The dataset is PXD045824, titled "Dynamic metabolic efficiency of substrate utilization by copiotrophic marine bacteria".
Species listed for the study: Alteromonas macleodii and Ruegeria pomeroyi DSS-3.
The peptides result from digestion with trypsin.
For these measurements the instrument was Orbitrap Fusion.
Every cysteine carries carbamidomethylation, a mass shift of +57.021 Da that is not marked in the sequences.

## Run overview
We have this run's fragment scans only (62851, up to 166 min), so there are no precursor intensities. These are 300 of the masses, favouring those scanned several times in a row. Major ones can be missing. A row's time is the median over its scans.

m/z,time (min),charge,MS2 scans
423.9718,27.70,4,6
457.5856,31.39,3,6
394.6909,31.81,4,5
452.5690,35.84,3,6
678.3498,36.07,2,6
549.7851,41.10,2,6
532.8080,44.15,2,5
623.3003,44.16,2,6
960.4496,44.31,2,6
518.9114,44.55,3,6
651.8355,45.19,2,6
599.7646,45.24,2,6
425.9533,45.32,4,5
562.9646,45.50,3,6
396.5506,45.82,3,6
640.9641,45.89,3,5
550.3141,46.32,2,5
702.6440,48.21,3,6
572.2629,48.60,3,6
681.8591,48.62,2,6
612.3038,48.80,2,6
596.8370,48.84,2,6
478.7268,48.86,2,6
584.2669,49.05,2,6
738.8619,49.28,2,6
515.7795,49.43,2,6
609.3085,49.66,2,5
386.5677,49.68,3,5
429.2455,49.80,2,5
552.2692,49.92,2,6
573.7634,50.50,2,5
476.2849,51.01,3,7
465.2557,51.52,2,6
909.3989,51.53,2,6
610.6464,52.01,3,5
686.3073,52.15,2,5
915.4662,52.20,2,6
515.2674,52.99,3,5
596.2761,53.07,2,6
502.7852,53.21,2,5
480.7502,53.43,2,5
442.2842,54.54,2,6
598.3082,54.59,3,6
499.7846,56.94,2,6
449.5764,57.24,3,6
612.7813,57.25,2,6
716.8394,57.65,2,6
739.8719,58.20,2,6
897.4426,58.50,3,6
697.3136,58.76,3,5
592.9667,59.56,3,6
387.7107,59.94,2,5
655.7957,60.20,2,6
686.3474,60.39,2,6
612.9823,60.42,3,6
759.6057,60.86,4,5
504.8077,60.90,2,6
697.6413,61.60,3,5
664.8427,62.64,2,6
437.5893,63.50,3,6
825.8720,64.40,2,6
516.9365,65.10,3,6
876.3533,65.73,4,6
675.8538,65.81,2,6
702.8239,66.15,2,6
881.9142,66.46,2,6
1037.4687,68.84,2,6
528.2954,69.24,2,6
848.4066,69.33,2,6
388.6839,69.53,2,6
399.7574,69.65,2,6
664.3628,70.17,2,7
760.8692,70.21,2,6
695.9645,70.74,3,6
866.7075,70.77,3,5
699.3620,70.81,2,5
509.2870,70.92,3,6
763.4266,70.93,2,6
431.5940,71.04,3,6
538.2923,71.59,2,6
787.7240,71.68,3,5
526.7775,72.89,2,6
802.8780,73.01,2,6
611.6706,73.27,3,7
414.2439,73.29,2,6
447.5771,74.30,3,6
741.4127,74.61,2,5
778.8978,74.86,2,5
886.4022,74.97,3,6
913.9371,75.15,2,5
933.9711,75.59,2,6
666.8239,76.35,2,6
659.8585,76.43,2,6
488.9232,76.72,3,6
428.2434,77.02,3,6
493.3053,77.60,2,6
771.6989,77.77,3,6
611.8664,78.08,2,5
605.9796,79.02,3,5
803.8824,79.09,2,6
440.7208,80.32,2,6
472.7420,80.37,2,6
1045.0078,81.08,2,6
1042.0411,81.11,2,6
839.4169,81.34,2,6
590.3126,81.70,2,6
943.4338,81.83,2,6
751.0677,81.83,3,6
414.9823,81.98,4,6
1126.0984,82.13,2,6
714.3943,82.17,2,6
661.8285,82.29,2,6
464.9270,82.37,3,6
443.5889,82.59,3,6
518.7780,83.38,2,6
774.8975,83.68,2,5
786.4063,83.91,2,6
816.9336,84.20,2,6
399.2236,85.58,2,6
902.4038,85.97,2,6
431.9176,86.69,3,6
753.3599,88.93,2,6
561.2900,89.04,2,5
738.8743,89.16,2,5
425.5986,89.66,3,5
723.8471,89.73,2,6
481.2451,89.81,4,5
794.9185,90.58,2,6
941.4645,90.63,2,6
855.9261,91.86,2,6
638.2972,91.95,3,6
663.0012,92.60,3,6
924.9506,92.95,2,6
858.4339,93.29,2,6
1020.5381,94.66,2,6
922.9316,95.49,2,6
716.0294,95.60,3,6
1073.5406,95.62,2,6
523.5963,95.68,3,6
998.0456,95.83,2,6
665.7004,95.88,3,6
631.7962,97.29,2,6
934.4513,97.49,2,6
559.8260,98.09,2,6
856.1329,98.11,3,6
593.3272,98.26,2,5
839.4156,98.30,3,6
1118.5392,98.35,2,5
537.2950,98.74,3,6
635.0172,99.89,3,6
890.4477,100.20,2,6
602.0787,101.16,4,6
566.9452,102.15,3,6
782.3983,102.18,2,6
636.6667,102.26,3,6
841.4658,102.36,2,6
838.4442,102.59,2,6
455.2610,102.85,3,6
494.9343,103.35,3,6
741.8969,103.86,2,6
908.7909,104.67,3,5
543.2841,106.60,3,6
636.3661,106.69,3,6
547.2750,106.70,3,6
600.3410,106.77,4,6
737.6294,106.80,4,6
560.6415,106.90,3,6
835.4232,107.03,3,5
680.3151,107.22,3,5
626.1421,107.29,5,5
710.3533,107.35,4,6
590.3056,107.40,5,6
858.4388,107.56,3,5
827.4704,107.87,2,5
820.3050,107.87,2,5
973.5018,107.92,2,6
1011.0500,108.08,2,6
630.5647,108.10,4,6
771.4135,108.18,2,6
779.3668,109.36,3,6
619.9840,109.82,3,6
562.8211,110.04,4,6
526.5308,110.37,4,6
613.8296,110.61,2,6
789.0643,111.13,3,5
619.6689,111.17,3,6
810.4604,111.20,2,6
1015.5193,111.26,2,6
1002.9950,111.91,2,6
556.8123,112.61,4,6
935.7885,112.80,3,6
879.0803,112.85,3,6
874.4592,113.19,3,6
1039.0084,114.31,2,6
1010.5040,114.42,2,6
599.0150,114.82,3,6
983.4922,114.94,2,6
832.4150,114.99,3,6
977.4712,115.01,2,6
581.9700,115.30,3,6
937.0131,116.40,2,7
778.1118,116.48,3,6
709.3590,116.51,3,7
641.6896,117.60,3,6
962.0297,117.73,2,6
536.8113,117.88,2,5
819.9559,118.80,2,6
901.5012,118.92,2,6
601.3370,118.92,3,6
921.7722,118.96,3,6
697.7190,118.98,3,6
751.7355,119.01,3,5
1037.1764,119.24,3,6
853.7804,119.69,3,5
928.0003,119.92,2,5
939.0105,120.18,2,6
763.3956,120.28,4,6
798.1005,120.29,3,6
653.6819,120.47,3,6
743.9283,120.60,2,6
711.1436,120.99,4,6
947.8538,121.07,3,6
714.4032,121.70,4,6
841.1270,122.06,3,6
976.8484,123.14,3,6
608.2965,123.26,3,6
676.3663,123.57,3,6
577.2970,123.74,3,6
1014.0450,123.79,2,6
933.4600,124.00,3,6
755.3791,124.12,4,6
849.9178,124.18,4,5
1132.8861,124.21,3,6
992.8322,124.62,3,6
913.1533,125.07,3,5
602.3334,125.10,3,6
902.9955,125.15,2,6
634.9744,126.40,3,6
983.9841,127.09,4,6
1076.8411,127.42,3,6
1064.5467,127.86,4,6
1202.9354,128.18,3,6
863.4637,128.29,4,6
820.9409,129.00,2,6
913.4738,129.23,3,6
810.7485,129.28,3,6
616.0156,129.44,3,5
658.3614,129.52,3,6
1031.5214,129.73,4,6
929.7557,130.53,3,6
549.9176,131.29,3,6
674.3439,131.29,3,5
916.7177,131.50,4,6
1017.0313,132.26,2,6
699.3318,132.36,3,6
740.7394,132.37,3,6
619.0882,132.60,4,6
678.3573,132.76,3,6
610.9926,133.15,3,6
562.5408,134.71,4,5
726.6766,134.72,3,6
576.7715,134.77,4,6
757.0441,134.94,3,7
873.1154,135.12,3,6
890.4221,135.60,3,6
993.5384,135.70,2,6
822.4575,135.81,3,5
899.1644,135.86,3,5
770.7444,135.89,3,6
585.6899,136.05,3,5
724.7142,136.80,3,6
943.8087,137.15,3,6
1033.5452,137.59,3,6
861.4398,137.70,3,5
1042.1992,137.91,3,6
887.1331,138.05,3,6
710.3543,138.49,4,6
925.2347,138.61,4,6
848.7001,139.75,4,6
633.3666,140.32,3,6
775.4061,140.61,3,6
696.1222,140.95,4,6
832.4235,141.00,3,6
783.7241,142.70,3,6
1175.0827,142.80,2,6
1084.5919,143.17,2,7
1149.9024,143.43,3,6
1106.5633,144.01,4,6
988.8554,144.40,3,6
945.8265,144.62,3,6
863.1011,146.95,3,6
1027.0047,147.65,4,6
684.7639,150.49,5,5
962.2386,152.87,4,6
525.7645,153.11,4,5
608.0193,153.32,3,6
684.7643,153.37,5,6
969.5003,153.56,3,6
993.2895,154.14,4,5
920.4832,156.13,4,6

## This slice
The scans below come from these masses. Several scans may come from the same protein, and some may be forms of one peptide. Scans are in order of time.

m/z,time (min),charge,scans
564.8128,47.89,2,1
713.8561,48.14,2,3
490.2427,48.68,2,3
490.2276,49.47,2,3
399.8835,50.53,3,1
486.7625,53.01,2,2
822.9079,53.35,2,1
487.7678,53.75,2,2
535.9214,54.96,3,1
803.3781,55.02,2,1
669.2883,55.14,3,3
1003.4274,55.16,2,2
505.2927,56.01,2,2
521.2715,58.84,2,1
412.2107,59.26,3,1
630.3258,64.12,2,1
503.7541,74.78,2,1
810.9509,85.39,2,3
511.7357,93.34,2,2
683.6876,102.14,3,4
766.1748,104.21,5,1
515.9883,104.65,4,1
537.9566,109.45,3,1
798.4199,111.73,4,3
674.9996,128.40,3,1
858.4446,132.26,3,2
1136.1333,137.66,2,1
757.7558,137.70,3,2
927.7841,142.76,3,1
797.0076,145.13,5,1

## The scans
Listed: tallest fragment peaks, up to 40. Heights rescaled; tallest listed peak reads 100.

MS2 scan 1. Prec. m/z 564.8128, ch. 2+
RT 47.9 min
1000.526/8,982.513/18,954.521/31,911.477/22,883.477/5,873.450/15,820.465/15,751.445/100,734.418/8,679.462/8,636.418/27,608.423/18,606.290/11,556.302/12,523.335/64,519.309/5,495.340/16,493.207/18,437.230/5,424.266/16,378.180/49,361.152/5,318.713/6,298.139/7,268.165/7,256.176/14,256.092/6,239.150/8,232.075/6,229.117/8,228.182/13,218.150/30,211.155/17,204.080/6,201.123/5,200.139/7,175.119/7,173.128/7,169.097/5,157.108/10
Interpreted peaks:
218.150  y2+
378.180  y3+
493.207  y4+
606.290  y5+
873.450  y8+
437.230  y8++
256.176  b2+
424.266  b4+
523.335  b5+
636.418  b6+
318.713  b6++
751.445  b7+
911.477  b8+
982.513  b9+
200.139  y2-H2O+
201.123  y2-NH3+
361.152  y3-NH3+
239.150  b2-NH3+
734.418  b7-NH3+
228.182  a2+
495.340  a5+
608.423  a6+
883.477  a8+
954.521  a9+
556.302  p-NH3++
169.097  int PA
204.080  int CA-CO
229.117  int ID
232.075  int CA
268.165  int VPA
Assignment: RVPAVIDCAK
Estimated confidence: secure

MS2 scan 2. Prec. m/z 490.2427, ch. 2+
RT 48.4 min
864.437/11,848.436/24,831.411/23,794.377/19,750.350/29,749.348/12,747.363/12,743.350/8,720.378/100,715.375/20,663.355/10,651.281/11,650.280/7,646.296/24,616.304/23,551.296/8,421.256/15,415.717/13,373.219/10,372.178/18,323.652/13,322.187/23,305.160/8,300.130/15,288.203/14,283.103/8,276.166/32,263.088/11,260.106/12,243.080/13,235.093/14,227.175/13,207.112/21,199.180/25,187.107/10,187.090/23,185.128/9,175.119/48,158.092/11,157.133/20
Interpreted peaks:
175.119  y1+
322.187  y2+
421.256  y3+
663.355  y5+
720.378  y6+
848.436  y7+
260.106  b2+
158.092  y1-NH3+
305.160  y2-NH3+
831.411  y7-NH3+
243.080  b2-NH3+
300.130  int QGN
Assignment: MQGNQVFR
Estimated confidence: secure

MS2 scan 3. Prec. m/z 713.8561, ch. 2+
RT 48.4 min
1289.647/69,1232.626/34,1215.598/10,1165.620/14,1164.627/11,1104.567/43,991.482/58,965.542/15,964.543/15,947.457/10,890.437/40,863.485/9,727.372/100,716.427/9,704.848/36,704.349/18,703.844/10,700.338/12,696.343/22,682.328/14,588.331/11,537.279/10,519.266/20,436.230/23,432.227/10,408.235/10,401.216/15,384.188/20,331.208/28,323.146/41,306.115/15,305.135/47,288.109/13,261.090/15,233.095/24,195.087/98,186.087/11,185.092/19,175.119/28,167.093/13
Interpreted peaks:
175.119  y1+
401.216  y3+
727.372  y7+
890.437  y8+
991.482  y9+
1104.567  y10+
1232.626  y11+
1289.647  y12+
195.087  b2+
323.146  b3+
436.230  b4+
537.279  b5+
700.338  b6+
384.188  y3-NH3+
1215.598  y11-NH3+
305.135  b3-H2O+
519.266  b5-H2O+
682.328  b6-H2O+
167.093  a2+
408.235  a4+
704.848  p-H2O++
186.087  int GQ
Assignment: HGQLTYPAGTPER
Estimated confidence: secure
Probable second peptide in the scan: EMAETFKRPMGK (2+), giving b2+ 261.090, y4+ 432.227, y5+ 588.331, y6+ 716.427, y7+ 863.485, y8+ 964.543

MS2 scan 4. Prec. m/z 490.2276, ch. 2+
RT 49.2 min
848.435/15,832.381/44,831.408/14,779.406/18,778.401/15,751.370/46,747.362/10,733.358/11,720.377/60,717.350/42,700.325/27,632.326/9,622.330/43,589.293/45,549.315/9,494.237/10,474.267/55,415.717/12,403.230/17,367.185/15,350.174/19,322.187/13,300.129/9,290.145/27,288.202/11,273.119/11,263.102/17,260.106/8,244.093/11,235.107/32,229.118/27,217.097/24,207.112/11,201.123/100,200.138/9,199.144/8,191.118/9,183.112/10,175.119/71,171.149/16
Interpreted peaks:
175.119  y1+
290.145  y2+
403.230  y3+
474.267  y4+
589.293  y5+
717.350  y6+
832.381  y7+
263.102  b2+
273.119  y2-NH3+
700.325  y6-NH3+
350.174  y6-H2O++
235.107  a2+
201.123  int ID-CO
229.118  int ID
244.093  int DQ
Assignment: FDQDAIDR
Estimated confidence: secure

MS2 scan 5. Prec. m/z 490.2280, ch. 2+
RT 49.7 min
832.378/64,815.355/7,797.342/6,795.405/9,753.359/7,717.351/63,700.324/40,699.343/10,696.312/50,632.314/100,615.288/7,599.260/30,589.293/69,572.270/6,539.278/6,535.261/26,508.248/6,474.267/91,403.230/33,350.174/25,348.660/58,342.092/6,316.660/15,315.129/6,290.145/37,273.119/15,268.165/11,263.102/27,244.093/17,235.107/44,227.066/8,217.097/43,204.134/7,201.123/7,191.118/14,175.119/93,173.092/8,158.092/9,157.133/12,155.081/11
The same precursor as scan 4. Shared peaks include that scan's b2+, y1+, y2+, y3+, y4+, y5+, y6+ and y7+.
Interpreted peaks:
175.119  y1+
290.145  y2+
403.230  y3+
474.267  y4+
589.293  y5+
717.351  y6+
832.378  y7+
263.102  b2+
158.092  y1-NH3+
273.119  y2-NH3+
572.270  y5-NH3+
699.343  y6-H2O+
700.324  y6-NH3+
350.174  y6-H2O++
815.355  y7-NH3+
235.107  a2+
244.093  int DQ
315.129  int QDA
Assignment: FDQDAIDR
Estimated confidence: secure

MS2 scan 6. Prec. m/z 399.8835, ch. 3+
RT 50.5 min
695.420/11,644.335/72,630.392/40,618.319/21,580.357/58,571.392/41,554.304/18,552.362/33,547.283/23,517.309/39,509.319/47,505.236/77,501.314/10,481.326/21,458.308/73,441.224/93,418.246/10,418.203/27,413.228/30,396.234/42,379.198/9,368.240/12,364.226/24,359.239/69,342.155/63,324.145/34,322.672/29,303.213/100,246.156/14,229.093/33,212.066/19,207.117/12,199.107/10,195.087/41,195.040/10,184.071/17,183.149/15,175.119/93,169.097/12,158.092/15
Interpreted peaks:
175.119  y1+
303.213  y2+
547.283  y4+
644.335  y5+
322.672  y5++
195.087  b2+
342.155  b3+
441.224  b4+
554.304  b5+
158.092  y1-NH3+
324.145  b3-H2O+
413.228  a4+
Assignment: HGFVLPEDKR
Estimated confidence: secure
Probable second peptide in the scan: RAPALALSGGER (3+), giving b4+ 396.234, y4+ 418.203, y5+ 505.236, b5+ 509.319, b6+ 580.357, y6+ 618.319

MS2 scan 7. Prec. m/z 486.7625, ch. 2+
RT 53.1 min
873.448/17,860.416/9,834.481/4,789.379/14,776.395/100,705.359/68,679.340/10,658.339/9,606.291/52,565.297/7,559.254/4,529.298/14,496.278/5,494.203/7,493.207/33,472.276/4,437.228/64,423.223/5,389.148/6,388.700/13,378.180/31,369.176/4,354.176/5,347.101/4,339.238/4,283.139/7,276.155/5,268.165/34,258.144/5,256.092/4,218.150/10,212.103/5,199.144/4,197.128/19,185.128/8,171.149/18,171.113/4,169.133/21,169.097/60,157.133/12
Against scan 1, this peptide measures about 156.10 Da lighter. The peaks in common include scan 1's y2+, y3+, y4+, y5+, y8+ and y8++. Shifted by that mass: scan 1's b4+ to 268.165 (b3+ here).
Interpreted peaks:
218.150  y2+
378.180  y3+
493.207  y4+
606.291  y5+
705.359  y6+
776.395  y7+
388.700  y7++
873.448  y8+
437.228  y8++
197.128  b2+
268.165  b3+
169.133  a2+
169.097  int PA
171.113  int AV
347.101  int DCA
389.148  int IDC
496.278  int PAVID
Assignment: VPAVIDCAK
Estimated confidence: secure

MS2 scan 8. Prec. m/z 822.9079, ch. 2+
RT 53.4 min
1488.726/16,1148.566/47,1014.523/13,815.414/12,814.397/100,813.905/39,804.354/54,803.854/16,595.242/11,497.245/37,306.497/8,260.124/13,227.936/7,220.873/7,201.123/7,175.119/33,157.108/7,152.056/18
Interpreted peaks:
175.119  y1+
1148.566  y10+
1488.726  y13+
497.245  b4+
157.108  y1-H2O+
813.905  p-H2O++
814.397  p-NH3++
201.123  int TV
Assignment: RPQDTQEATVLACR
Estimated confidence: uncertain

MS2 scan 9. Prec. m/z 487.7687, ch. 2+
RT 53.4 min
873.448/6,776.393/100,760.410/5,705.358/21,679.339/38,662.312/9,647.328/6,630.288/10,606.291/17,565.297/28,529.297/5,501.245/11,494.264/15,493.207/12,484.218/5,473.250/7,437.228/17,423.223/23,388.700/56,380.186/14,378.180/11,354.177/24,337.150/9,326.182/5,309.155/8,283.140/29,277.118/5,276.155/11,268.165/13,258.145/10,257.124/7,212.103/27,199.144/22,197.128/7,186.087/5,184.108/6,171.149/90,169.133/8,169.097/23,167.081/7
Interpreted peaks:
276.155  y2+
423.223  y3+
494.264  y4+
565.297  y5+
679.339  y6+
776.393  y7+
388.700  y7++
199.144  b2+
258.145  y2-H2O+
662.312  y6-NH3+
380.186  y7-NH3++
171.149  a2+
184.108  int PN-CO
186.087  int NA
212.103  int PN
257.124  int NAA
277.118  int FE
283.140  int PNA
354.177  int PNAA
501.245  int PNAAF
630.288  int PNAAFE
Assignment: VVPNAAFEK
Estimated confidence: secure
Probable second peptide in the scan: VPAVIDCAK (2+), giving b2+ 197.128, b3+ 268.165, y3+ 378.180, y4+ 493.207, y5+ 606.291, y6+ 705.358, y8+ 873.448

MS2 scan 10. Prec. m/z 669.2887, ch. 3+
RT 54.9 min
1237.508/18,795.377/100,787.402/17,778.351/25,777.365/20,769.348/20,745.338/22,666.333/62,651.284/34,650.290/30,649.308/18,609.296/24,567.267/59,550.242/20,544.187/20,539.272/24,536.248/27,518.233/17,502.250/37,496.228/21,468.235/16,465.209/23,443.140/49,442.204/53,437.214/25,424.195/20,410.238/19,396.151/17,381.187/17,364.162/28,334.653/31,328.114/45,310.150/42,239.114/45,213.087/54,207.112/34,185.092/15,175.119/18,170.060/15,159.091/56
Interpreted peaks:
442.204  y4+
334.653  y6++
769.348  y7+
496.228  b4+
567.267  b5+
666.333  b6+
795.377  b7+
1237.508  b11+
424.195  y4-H2O+
650.290  y6-H2O+
777.365  b7-H2O+
468.235  a4+
539.272  a5+
185.092  int PD-CO
213.087  int PD
239.114  int TH
310.150  int ATH
328.114  int PDD
364.162  int PEH
381.187  int ATHA
437.214  int HAVE
443.140  int PDDD
465.209  int TPEH
536.248  int PEHTA
544.187  int PDDDT
159.091  imm(W)
Assignment: WATHAVEPDDDTPEHTAN
Estimated confidence: probable

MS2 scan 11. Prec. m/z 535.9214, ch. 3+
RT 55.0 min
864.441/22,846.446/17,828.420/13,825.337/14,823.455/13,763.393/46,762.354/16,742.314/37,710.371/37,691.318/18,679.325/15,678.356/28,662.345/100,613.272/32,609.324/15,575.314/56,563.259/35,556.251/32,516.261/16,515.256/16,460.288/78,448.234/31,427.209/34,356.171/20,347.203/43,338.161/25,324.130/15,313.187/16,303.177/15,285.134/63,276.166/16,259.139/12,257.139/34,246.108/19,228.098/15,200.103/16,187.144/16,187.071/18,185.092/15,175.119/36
Interpreted peaks:
175.119  y1+
276.166  y2+
347.203  y3+
460.288  y4+
575.314  y5+
662.345  y6+
763.393  y7+
864.441  y8+
285.134  b2+
356.171  b3+
427.209  b4+
556.251  b5+
613.272  b6+
742.314  b7+
259.139  y2-NH3+
338.161  b3-H2O+
257.139  a2+
187.071  int EG
Assignment: HFAAEGETTSDLATR
Estimated confidence: secure
Probable second peptide in the scan: SGTLTYEAVK (2+), giving b3+ 246.108, y5+ 609.324, y6+ 710.371, y7+ 823.455

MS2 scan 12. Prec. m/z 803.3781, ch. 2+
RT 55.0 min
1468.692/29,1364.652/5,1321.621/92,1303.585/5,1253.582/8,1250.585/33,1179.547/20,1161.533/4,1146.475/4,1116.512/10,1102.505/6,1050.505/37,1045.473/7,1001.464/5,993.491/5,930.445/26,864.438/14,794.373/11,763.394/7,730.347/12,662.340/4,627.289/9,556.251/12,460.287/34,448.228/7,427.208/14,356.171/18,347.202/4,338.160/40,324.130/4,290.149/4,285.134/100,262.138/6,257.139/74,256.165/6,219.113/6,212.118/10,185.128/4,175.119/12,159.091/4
Same neutral mass as scan 11, at another charge and at about the same time. Recurring here: that scan's b4+, b5+, y1+, y3+, y4+, y6+, y7+ and y8+.
Interpreted peaks:
175.119  y1+
347.202  y3+
460.287  y4+
662.340  y6+
763.394  y7+
864.438  y8+
993.491  y9+
1050.505  y10+
1179.547  y11+
1250.585  y12+
1321.621  y13+
1468.692  y14+
285.134  b2+
356.171  b3+
427.208  b4+
556.251  b5+
1146.475  b11+
1161.533  y11-H2O+
338.160  b3-H2O+
257.139  a2+
794.373  p-H2O++
185.128  int LA
219.113  int FA
290.149  int FAA
Assignment: HFAAEGETTSDLATR
Estimated confidence: secure

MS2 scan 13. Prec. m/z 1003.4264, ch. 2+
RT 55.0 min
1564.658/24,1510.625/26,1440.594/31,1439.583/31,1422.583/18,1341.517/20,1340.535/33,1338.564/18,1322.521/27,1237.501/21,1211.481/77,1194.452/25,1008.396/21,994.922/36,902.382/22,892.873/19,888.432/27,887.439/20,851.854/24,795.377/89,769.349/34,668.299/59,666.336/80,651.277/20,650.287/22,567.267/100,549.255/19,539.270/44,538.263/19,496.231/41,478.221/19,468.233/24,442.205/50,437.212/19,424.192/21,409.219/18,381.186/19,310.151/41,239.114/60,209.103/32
Same neutral mass as scan 10, in a different charge state and at about the same time. The peaks in common include that scan's b4+, b5+, b6+, b7+, b11+, y4+ and y7+.
Interpreted peaks:
442.205  y4+
668.299  y6+
769.349  y7+
1211.481  y11+
1340.535  y12+
1439.583  y13+
1510.625  y14+
496.231  b4+
567.267  b5+
666.336  b6+
795.377  b7+
1237.501  b11+
1338.564  b12+
1564.658  b14+
424.192  y4-H2O+
650.287  y6-H2O+
651.277  y6-NH3+
1194.452  y11-NH3+
1322.521  y12-H2O+
478.221  b4-H2O+
549.255  b5-H2O+
892.873  b16-H2O++
468.233  a4+
539.270  a5+
994.922  p-NH3++
209.103  int HA
239.114  int TH
310.151  int ATH
381.186  int ATHA
409.219  int THAV
437.212  int HAVE
1440.594  y13+ iso1
Assignment: WATHAVEPDDDTPEHTAN
Estimated confidence: probable

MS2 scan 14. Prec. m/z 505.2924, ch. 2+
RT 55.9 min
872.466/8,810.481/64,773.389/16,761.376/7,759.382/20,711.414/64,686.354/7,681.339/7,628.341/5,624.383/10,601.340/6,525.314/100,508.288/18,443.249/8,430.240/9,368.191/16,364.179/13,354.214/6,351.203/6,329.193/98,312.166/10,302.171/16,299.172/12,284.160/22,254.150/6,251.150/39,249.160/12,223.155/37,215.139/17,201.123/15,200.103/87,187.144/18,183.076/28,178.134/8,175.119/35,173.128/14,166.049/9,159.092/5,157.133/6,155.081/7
Interpreted peaks:
175.119  y1+
525.314  y5+
624.383  y6+
711.414  y7+
810.481  y8+
200.103  b2+
299.172  b3+
354.214  y3-NH3+
508.288  y5-NH3+
183.076  b2-NH3+
368.191  b4-H2O+
155.081  int PG
254.150  int VPG
284.160  int SVP
351.203  int VPGP
Assignment: AQVSVPGPVR
Estimated confidence: secure

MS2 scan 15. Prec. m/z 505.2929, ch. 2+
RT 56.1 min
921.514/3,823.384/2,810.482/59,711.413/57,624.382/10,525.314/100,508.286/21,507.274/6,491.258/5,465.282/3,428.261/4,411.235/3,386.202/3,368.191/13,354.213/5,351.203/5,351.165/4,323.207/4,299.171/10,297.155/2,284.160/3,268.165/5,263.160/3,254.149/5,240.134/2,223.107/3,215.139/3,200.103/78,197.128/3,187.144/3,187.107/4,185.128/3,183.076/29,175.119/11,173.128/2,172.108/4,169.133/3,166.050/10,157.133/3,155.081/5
The same precursor as scan 14 and at about the same time. Shared peaks include scan 14's b2+, b3+, y1+, y5+, y6+, y7+ and y8+.
Interpreted peaks:
175.119  y1+
428.261  y4+
525.314  y5+
263.160  y5++
624.382  y6+
711.413  y7+
810.482  y8+
200.103  b2+
299.171  b3+
386.202  b4+
354.213  y3-NH3+
411.235  y4-NH3+
508.286  y5-NH3+
921.514  y9-NH3+
183.076  b2-NH3+
368.191  b4-H2O+
172.108  a2+
155.081  int PG
169.133  int VP-CO
187.107  int VS
197.128  int VP
254.149  int VPG
284.160  int SVP
351.203  int VPGP
Assignment: AQVSVPGPVR
Estimated confidence: secure

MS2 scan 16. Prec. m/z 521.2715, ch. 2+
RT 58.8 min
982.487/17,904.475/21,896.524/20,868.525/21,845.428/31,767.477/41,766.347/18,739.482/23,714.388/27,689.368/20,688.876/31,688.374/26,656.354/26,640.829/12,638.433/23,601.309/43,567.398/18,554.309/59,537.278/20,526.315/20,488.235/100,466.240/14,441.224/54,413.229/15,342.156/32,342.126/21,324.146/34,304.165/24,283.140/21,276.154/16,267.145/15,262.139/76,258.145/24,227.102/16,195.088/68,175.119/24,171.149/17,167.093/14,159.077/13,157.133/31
Against scan 6, this peptide measures about 156.10 Da lighter. The peaks in common include scan 6's b2+, b3+, b4+ and b5+. Shifted by that mass: scan 6's y5+ to 488.235 (y4+ here).
Interpreted peaks:
262.139  y2+
488.235  y4+
904.475  y8+
195.088  b2+
342.156  b3+
441.224  b4+
554.309  b5+
324.146  b3-H2O+
167.093  a2+
413.229  a4+
526.315  a5+
227.102  int PE
304.165  int GFV
Assignment: HGFVLPEDK
Estimated confidence: secure

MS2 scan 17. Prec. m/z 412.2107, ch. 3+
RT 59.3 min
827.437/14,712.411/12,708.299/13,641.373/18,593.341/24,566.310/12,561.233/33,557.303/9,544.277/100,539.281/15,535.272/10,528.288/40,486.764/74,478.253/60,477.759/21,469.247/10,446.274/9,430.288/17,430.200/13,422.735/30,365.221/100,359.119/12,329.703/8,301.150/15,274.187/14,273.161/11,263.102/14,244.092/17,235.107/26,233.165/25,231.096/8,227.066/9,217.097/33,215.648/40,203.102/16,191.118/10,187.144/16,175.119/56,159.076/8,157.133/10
Interpreted peaks:
175.119  y1+
274.187  y2+
430.288  y3+
215.648  y3++
273.161  y4++
329.703  y5++
365.221  y6++
422.735  y7++
486.764  y8++
544.277  y9++
263.102  b2+
528.288  y4-NH3+
641.373  y5-NH3+
712.411  y6-NH3+
827.437  y7-NH3+
477.759  y8-H2O++
478.253  y8-NH3++
535.272  y9-H2O++
235.107  a2+
244.092  int DQ
359.119  int DQD
Assignment: FDQDAIDRVR
Estimated confidence: secure

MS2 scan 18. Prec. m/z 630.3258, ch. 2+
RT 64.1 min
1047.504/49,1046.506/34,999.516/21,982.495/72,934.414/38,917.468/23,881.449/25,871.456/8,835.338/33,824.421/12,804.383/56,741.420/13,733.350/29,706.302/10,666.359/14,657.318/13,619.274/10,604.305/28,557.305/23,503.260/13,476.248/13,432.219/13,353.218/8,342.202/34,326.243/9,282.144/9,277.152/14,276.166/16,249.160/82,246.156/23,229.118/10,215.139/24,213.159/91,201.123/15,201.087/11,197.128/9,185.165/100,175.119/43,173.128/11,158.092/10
Interpreted peaks:
175.119  y1+
276.166  y2+
476.248  y4+
706.302  y6+
835.338  y7+
934.414  y8+
1047.504  y9+
213.159  b2+
326.243  b3+
158.092  y1-NH3+
185.165  a2+
Assignment: VLIVEDDAETR
Estimated confidence: secure
Probable second peptide in the scan: LVEIAETAGEAR (2+), giving y2+ 246.156, b3+ 342.202, y4+ 432.219, y5+ 503.260, y6+ 604.305, y7+ 733.350, y8+ 804.383, y9+ 917.468, y10+ 1046.506

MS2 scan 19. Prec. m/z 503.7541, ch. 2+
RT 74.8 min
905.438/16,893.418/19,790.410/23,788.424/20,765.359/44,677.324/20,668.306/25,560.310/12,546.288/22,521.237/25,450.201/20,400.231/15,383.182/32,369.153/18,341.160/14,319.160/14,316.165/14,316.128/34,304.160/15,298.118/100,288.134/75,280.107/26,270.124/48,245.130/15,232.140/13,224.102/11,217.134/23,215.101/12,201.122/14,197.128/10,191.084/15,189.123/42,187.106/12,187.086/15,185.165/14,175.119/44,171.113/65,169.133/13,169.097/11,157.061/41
Interpreted peaks:
319.160  y3+
450.201  y4+
521.237  y5+
668.306  y6+
765.359  y7+
383.182  y7++
893.418  y9+
171.113  b2+
316.165  int APF
Assignment: LGAPFAMGDK
Estimated confidence: secure

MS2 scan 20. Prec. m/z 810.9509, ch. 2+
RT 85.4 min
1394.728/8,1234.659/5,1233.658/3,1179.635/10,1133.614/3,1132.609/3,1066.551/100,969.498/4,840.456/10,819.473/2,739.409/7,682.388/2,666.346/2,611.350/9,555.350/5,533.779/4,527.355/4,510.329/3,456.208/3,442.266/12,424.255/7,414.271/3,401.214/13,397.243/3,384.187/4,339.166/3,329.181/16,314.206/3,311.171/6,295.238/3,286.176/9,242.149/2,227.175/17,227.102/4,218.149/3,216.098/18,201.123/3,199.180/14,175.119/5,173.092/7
Interpreted peaks:
175.119  y1+
401.214  y3+
611.350  y5+
682.388  y6+
739.409  y7+
840.456  y8+
969.498  y9+
1066.551  y10+
533.779  y10++
1179.635  y11+
1394.728  y13+
227.175  b2+
314.206  b3+
442.266  b4+
555.350  b5+
384.187  y3-NH3+
424.255  b4-H2O+
199.180  a2+
414.271  a4+
527.355  a5+
201.123  int LS
216.098  int SQ
227.102  int PE
242.149  int QL
311.171  int LSQ-H2O
329.181  int LSQ
456.208  int PETGA
Assignment: LLSQLPETGAPIPER
Estimated confidence: secure

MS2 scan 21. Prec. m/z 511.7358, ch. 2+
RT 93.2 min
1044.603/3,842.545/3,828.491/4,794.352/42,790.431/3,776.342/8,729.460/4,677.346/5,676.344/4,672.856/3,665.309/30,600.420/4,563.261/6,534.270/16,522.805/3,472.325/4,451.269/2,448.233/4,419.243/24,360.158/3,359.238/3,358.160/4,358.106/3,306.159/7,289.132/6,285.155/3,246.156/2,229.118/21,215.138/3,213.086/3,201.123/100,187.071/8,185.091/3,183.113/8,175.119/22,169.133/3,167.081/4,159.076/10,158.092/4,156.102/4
Interpreted peaks:
175.119  y1+
306.159  y2+
419.243  y3+
534.270  y4+
665.309  y5+
794.352  y6+
229.118  b2+
358.160  b3+
158.092  y1-NH3+
289.132  y2-NH3+
776.342  y6-H2O+
201.123  a2+
360.158  int MDL
Assignment: DLEMDLMR
Estimated confidence: secure

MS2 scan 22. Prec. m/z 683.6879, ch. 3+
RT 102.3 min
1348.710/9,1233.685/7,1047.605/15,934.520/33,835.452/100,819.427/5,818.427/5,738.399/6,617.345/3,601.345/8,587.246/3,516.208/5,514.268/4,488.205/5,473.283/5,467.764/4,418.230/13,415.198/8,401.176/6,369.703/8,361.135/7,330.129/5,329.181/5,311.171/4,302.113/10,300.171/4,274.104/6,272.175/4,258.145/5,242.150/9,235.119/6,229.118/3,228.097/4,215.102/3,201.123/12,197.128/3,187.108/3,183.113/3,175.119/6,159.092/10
Interpreted peaks:
175.119  y1+
473.283  y4+
601.345  y5+
738.399  y6+
369.703  y6++
835.452  y7+
418.230  y7++
934.520  y8+
467.764  y8++
1047.605  y9+
1233.685  y10+
617.345  y10++
1348.710  y11+
242.150  b3+
329.181  b4+
818.427  y7-NH3+
311.171  b4-H2O+
183.113  int LS-H2O
187.108  int DV-CO
197.128  int VP
201.123  int LS
215.102  int DV
235.119  int PH
258.145  int GLS
272.175  int WI-CO
274.104  int SAD
300.171  int WI
302.113  int DW
330.129  int DVD
361.135  int SSAD
415.198  int DWI
514.268  int VDWI
516.208  int DVDW
159.092  imm(W)
Assignment: AGLSSADVDWIVPHQANIR
Estimated confidence: secure

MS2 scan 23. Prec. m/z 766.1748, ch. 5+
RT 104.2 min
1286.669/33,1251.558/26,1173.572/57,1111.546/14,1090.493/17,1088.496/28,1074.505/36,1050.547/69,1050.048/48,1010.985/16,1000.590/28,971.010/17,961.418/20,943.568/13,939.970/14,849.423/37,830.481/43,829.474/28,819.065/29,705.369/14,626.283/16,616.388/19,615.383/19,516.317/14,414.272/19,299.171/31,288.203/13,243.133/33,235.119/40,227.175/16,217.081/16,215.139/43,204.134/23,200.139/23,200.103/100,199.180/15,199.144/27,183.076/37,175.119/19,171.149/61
Interpreted peaks:
204.134  y2+
1088.496  y10+
1251.558  y11+
626.283  y11++
1010.985  y20++
819.065  y24+++
200.103  b2+
299.171  b3+
183.076  b2-NH3+
Assignment: AQVLSGLRSDETDPHSIAGAALSEAVYGEHPYATEGK
Estimated confidence: uncertain

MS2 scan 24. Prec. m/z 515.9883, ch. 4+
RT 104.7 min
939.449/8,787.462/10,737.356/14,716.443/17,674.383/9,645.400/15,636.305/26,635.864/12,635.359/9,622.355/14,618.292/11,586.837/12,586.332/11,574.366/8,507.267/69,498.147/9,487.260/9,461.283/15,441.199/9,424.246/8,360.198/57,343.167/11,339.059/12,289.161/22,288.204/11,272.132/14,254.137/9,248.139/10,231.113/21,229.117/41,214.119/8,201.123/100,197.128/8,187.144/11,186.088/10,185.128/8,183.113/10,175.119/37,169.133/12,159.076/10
Interpreted peaks: none
Assignment: no reliable match

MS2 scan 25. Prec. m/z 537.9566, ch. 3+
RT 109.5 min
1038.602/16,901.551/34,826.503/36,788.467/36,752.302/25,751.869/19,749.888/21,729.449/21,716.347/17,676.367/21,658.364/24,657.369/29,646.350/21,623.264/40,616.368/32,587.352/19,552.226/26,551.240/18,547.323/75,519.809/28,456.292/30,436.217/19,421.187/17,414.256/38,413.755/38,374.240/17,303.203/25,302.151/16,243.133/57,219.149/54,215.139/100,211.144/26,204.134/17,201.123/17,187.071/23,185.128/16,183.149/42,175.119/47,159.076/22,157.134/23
Interpreted peaks:
303.203  y3+
547.323  y5+
788.467  y7+
901.551  y8+
1038.602  y9+
519.809  y9++
749.888  y13++
243.133  b2+
676.367  y12-H2O++
215.139  a2+
302.151  int PFG
Assignment: LEEMAHLLQPFGVK
Estimated confidence: secure

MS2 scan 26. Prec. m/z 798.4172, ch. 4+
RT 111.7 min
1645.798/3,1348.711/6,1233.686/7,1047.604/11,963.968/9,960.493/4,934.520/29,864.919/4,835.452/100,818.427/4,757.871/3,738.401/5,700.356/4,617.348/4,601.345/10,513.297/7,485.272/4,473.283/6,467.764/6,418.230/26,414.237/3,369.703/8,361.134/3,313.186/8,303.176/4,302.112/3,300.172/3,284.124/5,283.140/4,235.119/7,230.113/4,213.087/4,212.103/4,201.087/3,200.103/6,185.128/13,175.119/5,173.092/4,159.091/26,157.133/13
Compared with scan 22, this peptide measures about 1141.60 Da heavier. The peaks in common include scan 22's y7+, y7++, y8+, y8++, y9+, y10+, y10++ and y11+.
Interpreted peaks:
175.119  y1+
473.283  y4+
601.345  y5+
738.401  y6+
369.703  y6++
835.452  y7+
418.230  y7++
934.520  y8+
467.764  y8++
1047.604  y9+
1233.686  y10+
617.348  y10++
1348.711  y11+
185.128  b2+
313.186  b3+
414.237  b4+
485.272  b5+
818.427  y7-NH3+
157.133  a2+
173.092  int TA
200.103  int AQ
201.087  int AE
212.103  int QT-H2O
230.113  int QT
235.119  int PH
300.172  int WI
302.112  int DW
361.134  int SSAD
159.091  imm(W)
Assignment: LAQTAETALDKAGLSSADVDWIVPHQANIR
Estimated confidence: probable

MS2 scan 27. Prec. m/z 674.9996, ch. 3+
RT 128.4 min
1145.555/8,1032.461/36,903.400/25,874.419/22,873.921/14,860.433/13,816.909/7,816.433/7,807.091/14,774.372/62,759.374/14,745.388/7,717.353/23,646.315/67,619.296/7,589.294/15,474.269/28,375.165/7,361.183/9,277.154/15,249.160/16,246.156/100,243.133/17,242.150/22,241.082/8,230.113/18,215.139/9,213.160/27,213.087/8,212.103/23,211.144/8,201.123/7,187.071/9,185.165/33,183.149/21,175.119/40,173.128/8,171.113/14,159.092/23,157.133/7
Interpreted peaks:
175.119  y1+
246.156  y2+
361.183  y3+
474.269  y4+
589.294  y5+
646.315  y6+
717.353  y7+
774.372  y8+
1032.461  y10+
1145.555  y11+
759.374  y15++
230.113  b3+
212.103  b3-H2O+
375.165  b4-H2O+
619.296  b6-H2O+
860.433  b9-H2O+
171.113  int GL
187.071  int EG
215.139  int IE-CO
242.150  int AGL
243.133  int IE
249.160  int YL-CO
277.154  int YL
Assignment: GATYLMAGLIEEGAGDLDAR
Estimated confidence: secure

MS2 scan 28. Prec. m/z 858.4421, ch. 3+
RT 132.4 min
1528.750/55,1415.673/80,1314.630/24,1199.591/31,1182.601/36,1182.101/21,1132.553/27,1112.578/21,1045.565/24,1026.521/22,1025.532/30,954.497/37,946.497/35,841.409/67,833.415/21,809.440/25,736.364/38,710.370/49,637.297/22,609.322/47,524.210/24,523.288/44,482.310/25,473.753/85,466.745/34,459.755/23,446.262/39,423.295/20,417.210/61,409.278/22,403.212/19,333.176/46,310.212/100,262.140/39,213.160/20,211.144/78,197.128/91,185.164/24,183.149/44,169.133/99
Interpreted peaks:
262.140  y2+
333.176  y3+
446.262  y4+
609.322  y5+
710.370  y6+
841.409  y7+
954.497  y8+
1025.532  y9+
1199.591  y11+
1314.630  y12+
1415.673  y13+
1528.750  y14+
1132.553  y21++
1182.101  y22++
211.144  b2+
310.212  b3+
423.295  b4+
809.440  b8+
946.497  b9+
473.753  b9++
1045.565  b10+
523.288  b10++
183.149  a2+
169.133  int PV-CO
185.164  int VL-CO
197.128  int PV
213.160  int VL
409.278  int PVLV
1182.601  y22++ iso1
Assignment: IPVLVDGDHVITDSSAIMTYLADK
Estimated confidence: secure

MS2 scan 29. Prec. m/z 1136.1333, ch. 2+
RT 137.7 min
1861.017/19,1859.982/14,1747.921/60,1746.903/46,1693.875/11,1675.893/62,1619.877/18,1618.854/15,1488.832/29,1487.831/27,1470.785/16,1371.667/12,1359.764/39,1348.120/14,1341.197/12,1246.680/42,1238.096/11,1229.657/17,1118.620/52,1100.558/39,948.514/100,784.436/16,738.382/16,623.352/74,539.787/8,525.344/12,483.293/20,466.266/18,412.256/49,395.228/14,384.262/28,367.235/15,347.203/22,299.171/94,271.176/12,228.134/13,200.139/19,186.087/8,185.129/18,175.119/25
Interpreted peaks:
175.119  y1+
347.203  y3+
623.352  y5+
738.382  y6+
948.514  y8+
1118.620  y10+
1246.680  y11+
1359.764  y12+
1487.831  y13+
1618.854  y14+
1675.893  y15+
1746.903  y16+
1859.982  y17+
185.129  b2+
299.171  b3+
412.256  b4+
525.344  b5+
784.436  b8+
1229.657  y11-NH3+
1470.785  y13-NH3+
395.228  b4-NH3+
271.176  a3+
384.262  a4+
186.087  int AN
200.139  int NI-CO
228.134  int NI
1488.832  y13+ iso1
1747.921  y16+ iso1
Assignment: IANILAGMQIQGLPIDYIATR
Estimated confidence: secure

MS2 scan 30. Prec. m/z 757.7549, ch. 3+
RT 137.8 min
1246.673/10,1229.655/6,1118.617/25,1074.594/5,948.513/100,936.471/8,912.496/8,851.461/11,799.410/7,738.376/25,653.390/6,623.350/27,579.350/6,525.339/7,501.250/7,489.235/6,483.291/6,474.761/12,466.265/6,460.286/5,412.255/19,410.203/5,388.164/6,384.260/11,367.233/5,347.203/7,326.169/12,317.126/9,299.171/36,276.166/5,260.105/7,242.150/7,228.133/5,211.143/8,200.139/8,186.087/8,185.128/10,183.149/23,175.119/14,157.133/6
The same neutral mass as scan 29, at another charge and at about the same time. Recurring here: that scan's b5+, y1+, y3+, y5+, y6+, y8+, y10+ and y11+.
Interpreted peaks:
175.119  y1+
276.166  y2+
347.203  y3+
460.286  y4+
623.350  y5+
738.376  y6+
851.461  y7+
948.513  y8+
474.761  y8++
1118.617  y10+
1246.673  y11+
185.128  b2+
299.171  b3+
412.255  b4+
525.339  b5+
912.496  b9+
1229.655  y11-NH3+
579.350  b6-NH3+
157.133  a2+
384.260  a4+
183.149  int LP-CO
186.087  int AN
200.139  int NI-CO
211.143  int LP
228.133  int NI
242.150  int QI
260.105  int MQ
317.126  int GMQ
326.169  int PID
388.164  int AGMQ
489.235  int PIDY
501.250  int MQIQ
Assignment: IANILAGMQIQGLPIDYIATR
Estimated confidence: secure

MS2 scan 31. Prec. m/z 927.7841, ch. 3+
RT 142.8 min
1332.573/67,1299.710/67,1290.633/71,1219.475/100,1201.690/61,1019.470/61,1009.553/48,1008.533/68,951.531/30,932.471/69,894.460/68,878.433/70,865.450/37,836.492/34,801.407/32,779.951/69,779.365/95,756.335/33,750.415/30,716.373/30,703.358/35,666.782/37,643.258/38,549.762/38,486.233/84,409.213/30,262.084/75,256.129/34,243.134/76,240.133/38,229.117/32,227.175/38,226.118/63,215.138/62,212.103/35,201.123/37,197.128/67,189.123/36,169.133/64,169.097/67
Interpreted peaks:
189.123  y2+
894.460  y9+
262.084  b2+
1219.475  b11+
1332.573  b12+
Assignment: TCLSDPSDDVELLEVTLPGTFTTTLG
Estimated confidence: uncertain

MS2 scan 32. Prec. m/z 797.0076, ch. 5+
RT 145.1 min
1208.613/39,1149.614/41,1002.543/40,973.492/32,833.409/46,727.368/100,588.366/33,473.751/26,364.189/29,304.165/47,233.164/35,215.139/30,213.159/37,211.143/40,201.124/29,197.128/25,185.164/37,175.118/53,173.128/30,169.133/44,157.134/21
Interpreted peaks:
175.118  y1+
304.165  y2+
727.368  y7+
364.189  y7++
211.143  b2+
473.751  b9++
169.133  int PV-CO
185.164  int VL-CO
197.128  int PV
213.159  int VL
215.139  int IT
Assignment: IPVLVDGDHVITDSSAIMTYLADKHGQLTYPAGTPER
Estimated confidence: uncertain

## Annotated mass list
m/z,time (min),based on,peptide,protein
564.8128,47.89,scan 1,RVPAVIDCAK,Glutathione S-transferase family protein (Q5LMX7)
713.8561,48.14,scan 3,HGQLTYPAGTPER,Glutathione S-transferase family protein (Q5LMX7)
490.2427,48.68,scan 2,MQGNQVFR,fabH
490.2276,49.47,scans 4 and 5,FDQDAIDR,"Peptidase, M16 family (Q5LN42)"
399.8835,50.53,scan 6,HGFVLPEDKR,Glutathione S-transferase family protein (Q5LMX7)
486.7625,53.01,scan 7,VPAVIDCAK,Glutathione S-transferase family protein (Q5LMX7)
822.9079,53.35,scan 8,RPQDTQEATVLACR (uncertain),"DNA-binding response regulator (Q5LSZ0), if the peptide is right"
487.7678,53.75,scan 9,VVPNAAFEK,fabH
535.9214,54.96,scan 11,HFAAEGETTSDLATR,fabH
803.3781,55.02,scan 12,HFAAEGETTSDLATR,fabH
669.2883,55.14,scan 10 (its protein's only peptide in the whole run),WATHAVEPDDDTPEHTAN,phaG (rests on one peptide)
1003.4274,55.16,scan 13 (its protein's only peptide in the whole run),WATHAVEPDDDTPEHTAN,phaG (rests on one peptide)
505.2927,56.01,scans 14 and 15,AQVSVPGPVR,"Peptidase, M16 family (Q5LN42)"
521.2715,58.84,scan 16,HGFVLPEDK,Glutathione S-transferase family protein (Q5LMX7)
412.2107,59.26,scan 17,FDQDAIDRVR,"Peptidase, M16 family (Q5LN42)"
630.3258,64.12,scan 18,VLIVEDDAETR,DNA-binding response regulator (Q5LSZ0)
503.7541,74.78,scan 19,LGAPFAMGDK,Glutathione S-transferase family protein (Q5LMX7)
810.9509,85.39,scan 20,LLSQLPETGAPIPER,"Peptidase, M16 family (Q5LN42)"
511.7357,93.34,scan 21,DLEMDLMR,DNA-binding response regulator (Q5LSZ0)
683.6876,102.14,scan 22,AGLSSADVDWIVPHQANIR,fabH
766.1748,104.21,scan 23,AQVLSGLRSDETDPHSIAGAALSEAVYGEHPYATEGK (uncertain),"Peptidase, M16 family (Q5LN42), if the peptide is right"
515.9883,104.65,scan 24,not assigned,-
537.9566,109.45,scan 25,LEEMAHLLQPFGVK,SPO0007
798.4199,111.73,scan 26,LAQTAETALDKAGLSSADVDWIVPHQANIR,fabH
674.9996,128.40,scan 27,GATYLMAGLIEEGAGDLDAR,"Peptidase, M16 family (Q5LN42)"
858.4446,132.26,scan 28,IPVLVDGDHVITDSSAIMTYLADK,Glutathione S-transferase family protein (Q5LMX7)
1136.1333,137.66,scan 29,IANILAGMQIQGLPIDYIATR,"Peptidase, M16 family (Q5LN42)"
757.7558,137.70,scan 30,IANILAGMQIQGLPIDYIATR,"Peptidase, M16 family (Q5LN42)"
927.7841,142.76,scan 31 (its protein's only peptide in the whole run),TCLSDPSDDVELLEVTLPGTFTTTLG (uncertain),"Cupin type-2 domain-containing protein (Q5LPB7), if the peptide is right (rests on one peptide)"
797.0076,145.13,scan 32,IPVLVDGDHVITDSSAIMTYLADKHGQLTYPAGTPER (uncertain),"Glutathione S-transferase family protein (Q5LMX7), if the peptide is right"

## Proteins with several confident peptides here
- Scans 1, 3, 6, 7, 16, 19 and 28: 7 peptides of Glutathione S-transferase family protein (SPO3435, Q5LMX7). These scans cover residues 47-83, 107-125 and 139-148 of its 197 residues. Scan 32 may belong here too.
- Scans 2, 9, 11, 12, 22 and 26: 5 peptides of Beta-ketoacyl-[acyl-carrier-protein] synthase III (fabH, Q5LQJ5). These scans cover residues 18-26, 45-59, 213-220 and 226-255 of its 323 residues.
- Scans 4, 5, 14, 15, 17, 20, 27, 29 and 30: 6 peptides of Peptidase, M16 family (SPO3370, Q5LN42). These scans cover residues 64-83, 132-141, 225-249 and 376-396 of its 436 residues. Scan 23 may belong here too.
- Scans 18 and 21: 2 peptides of DNA-binding response regulator (SPO1624, Q5LSZ0). These scans cover residues 5-15 and 134-141 of its 226 residues. Scan 8 may belong here too.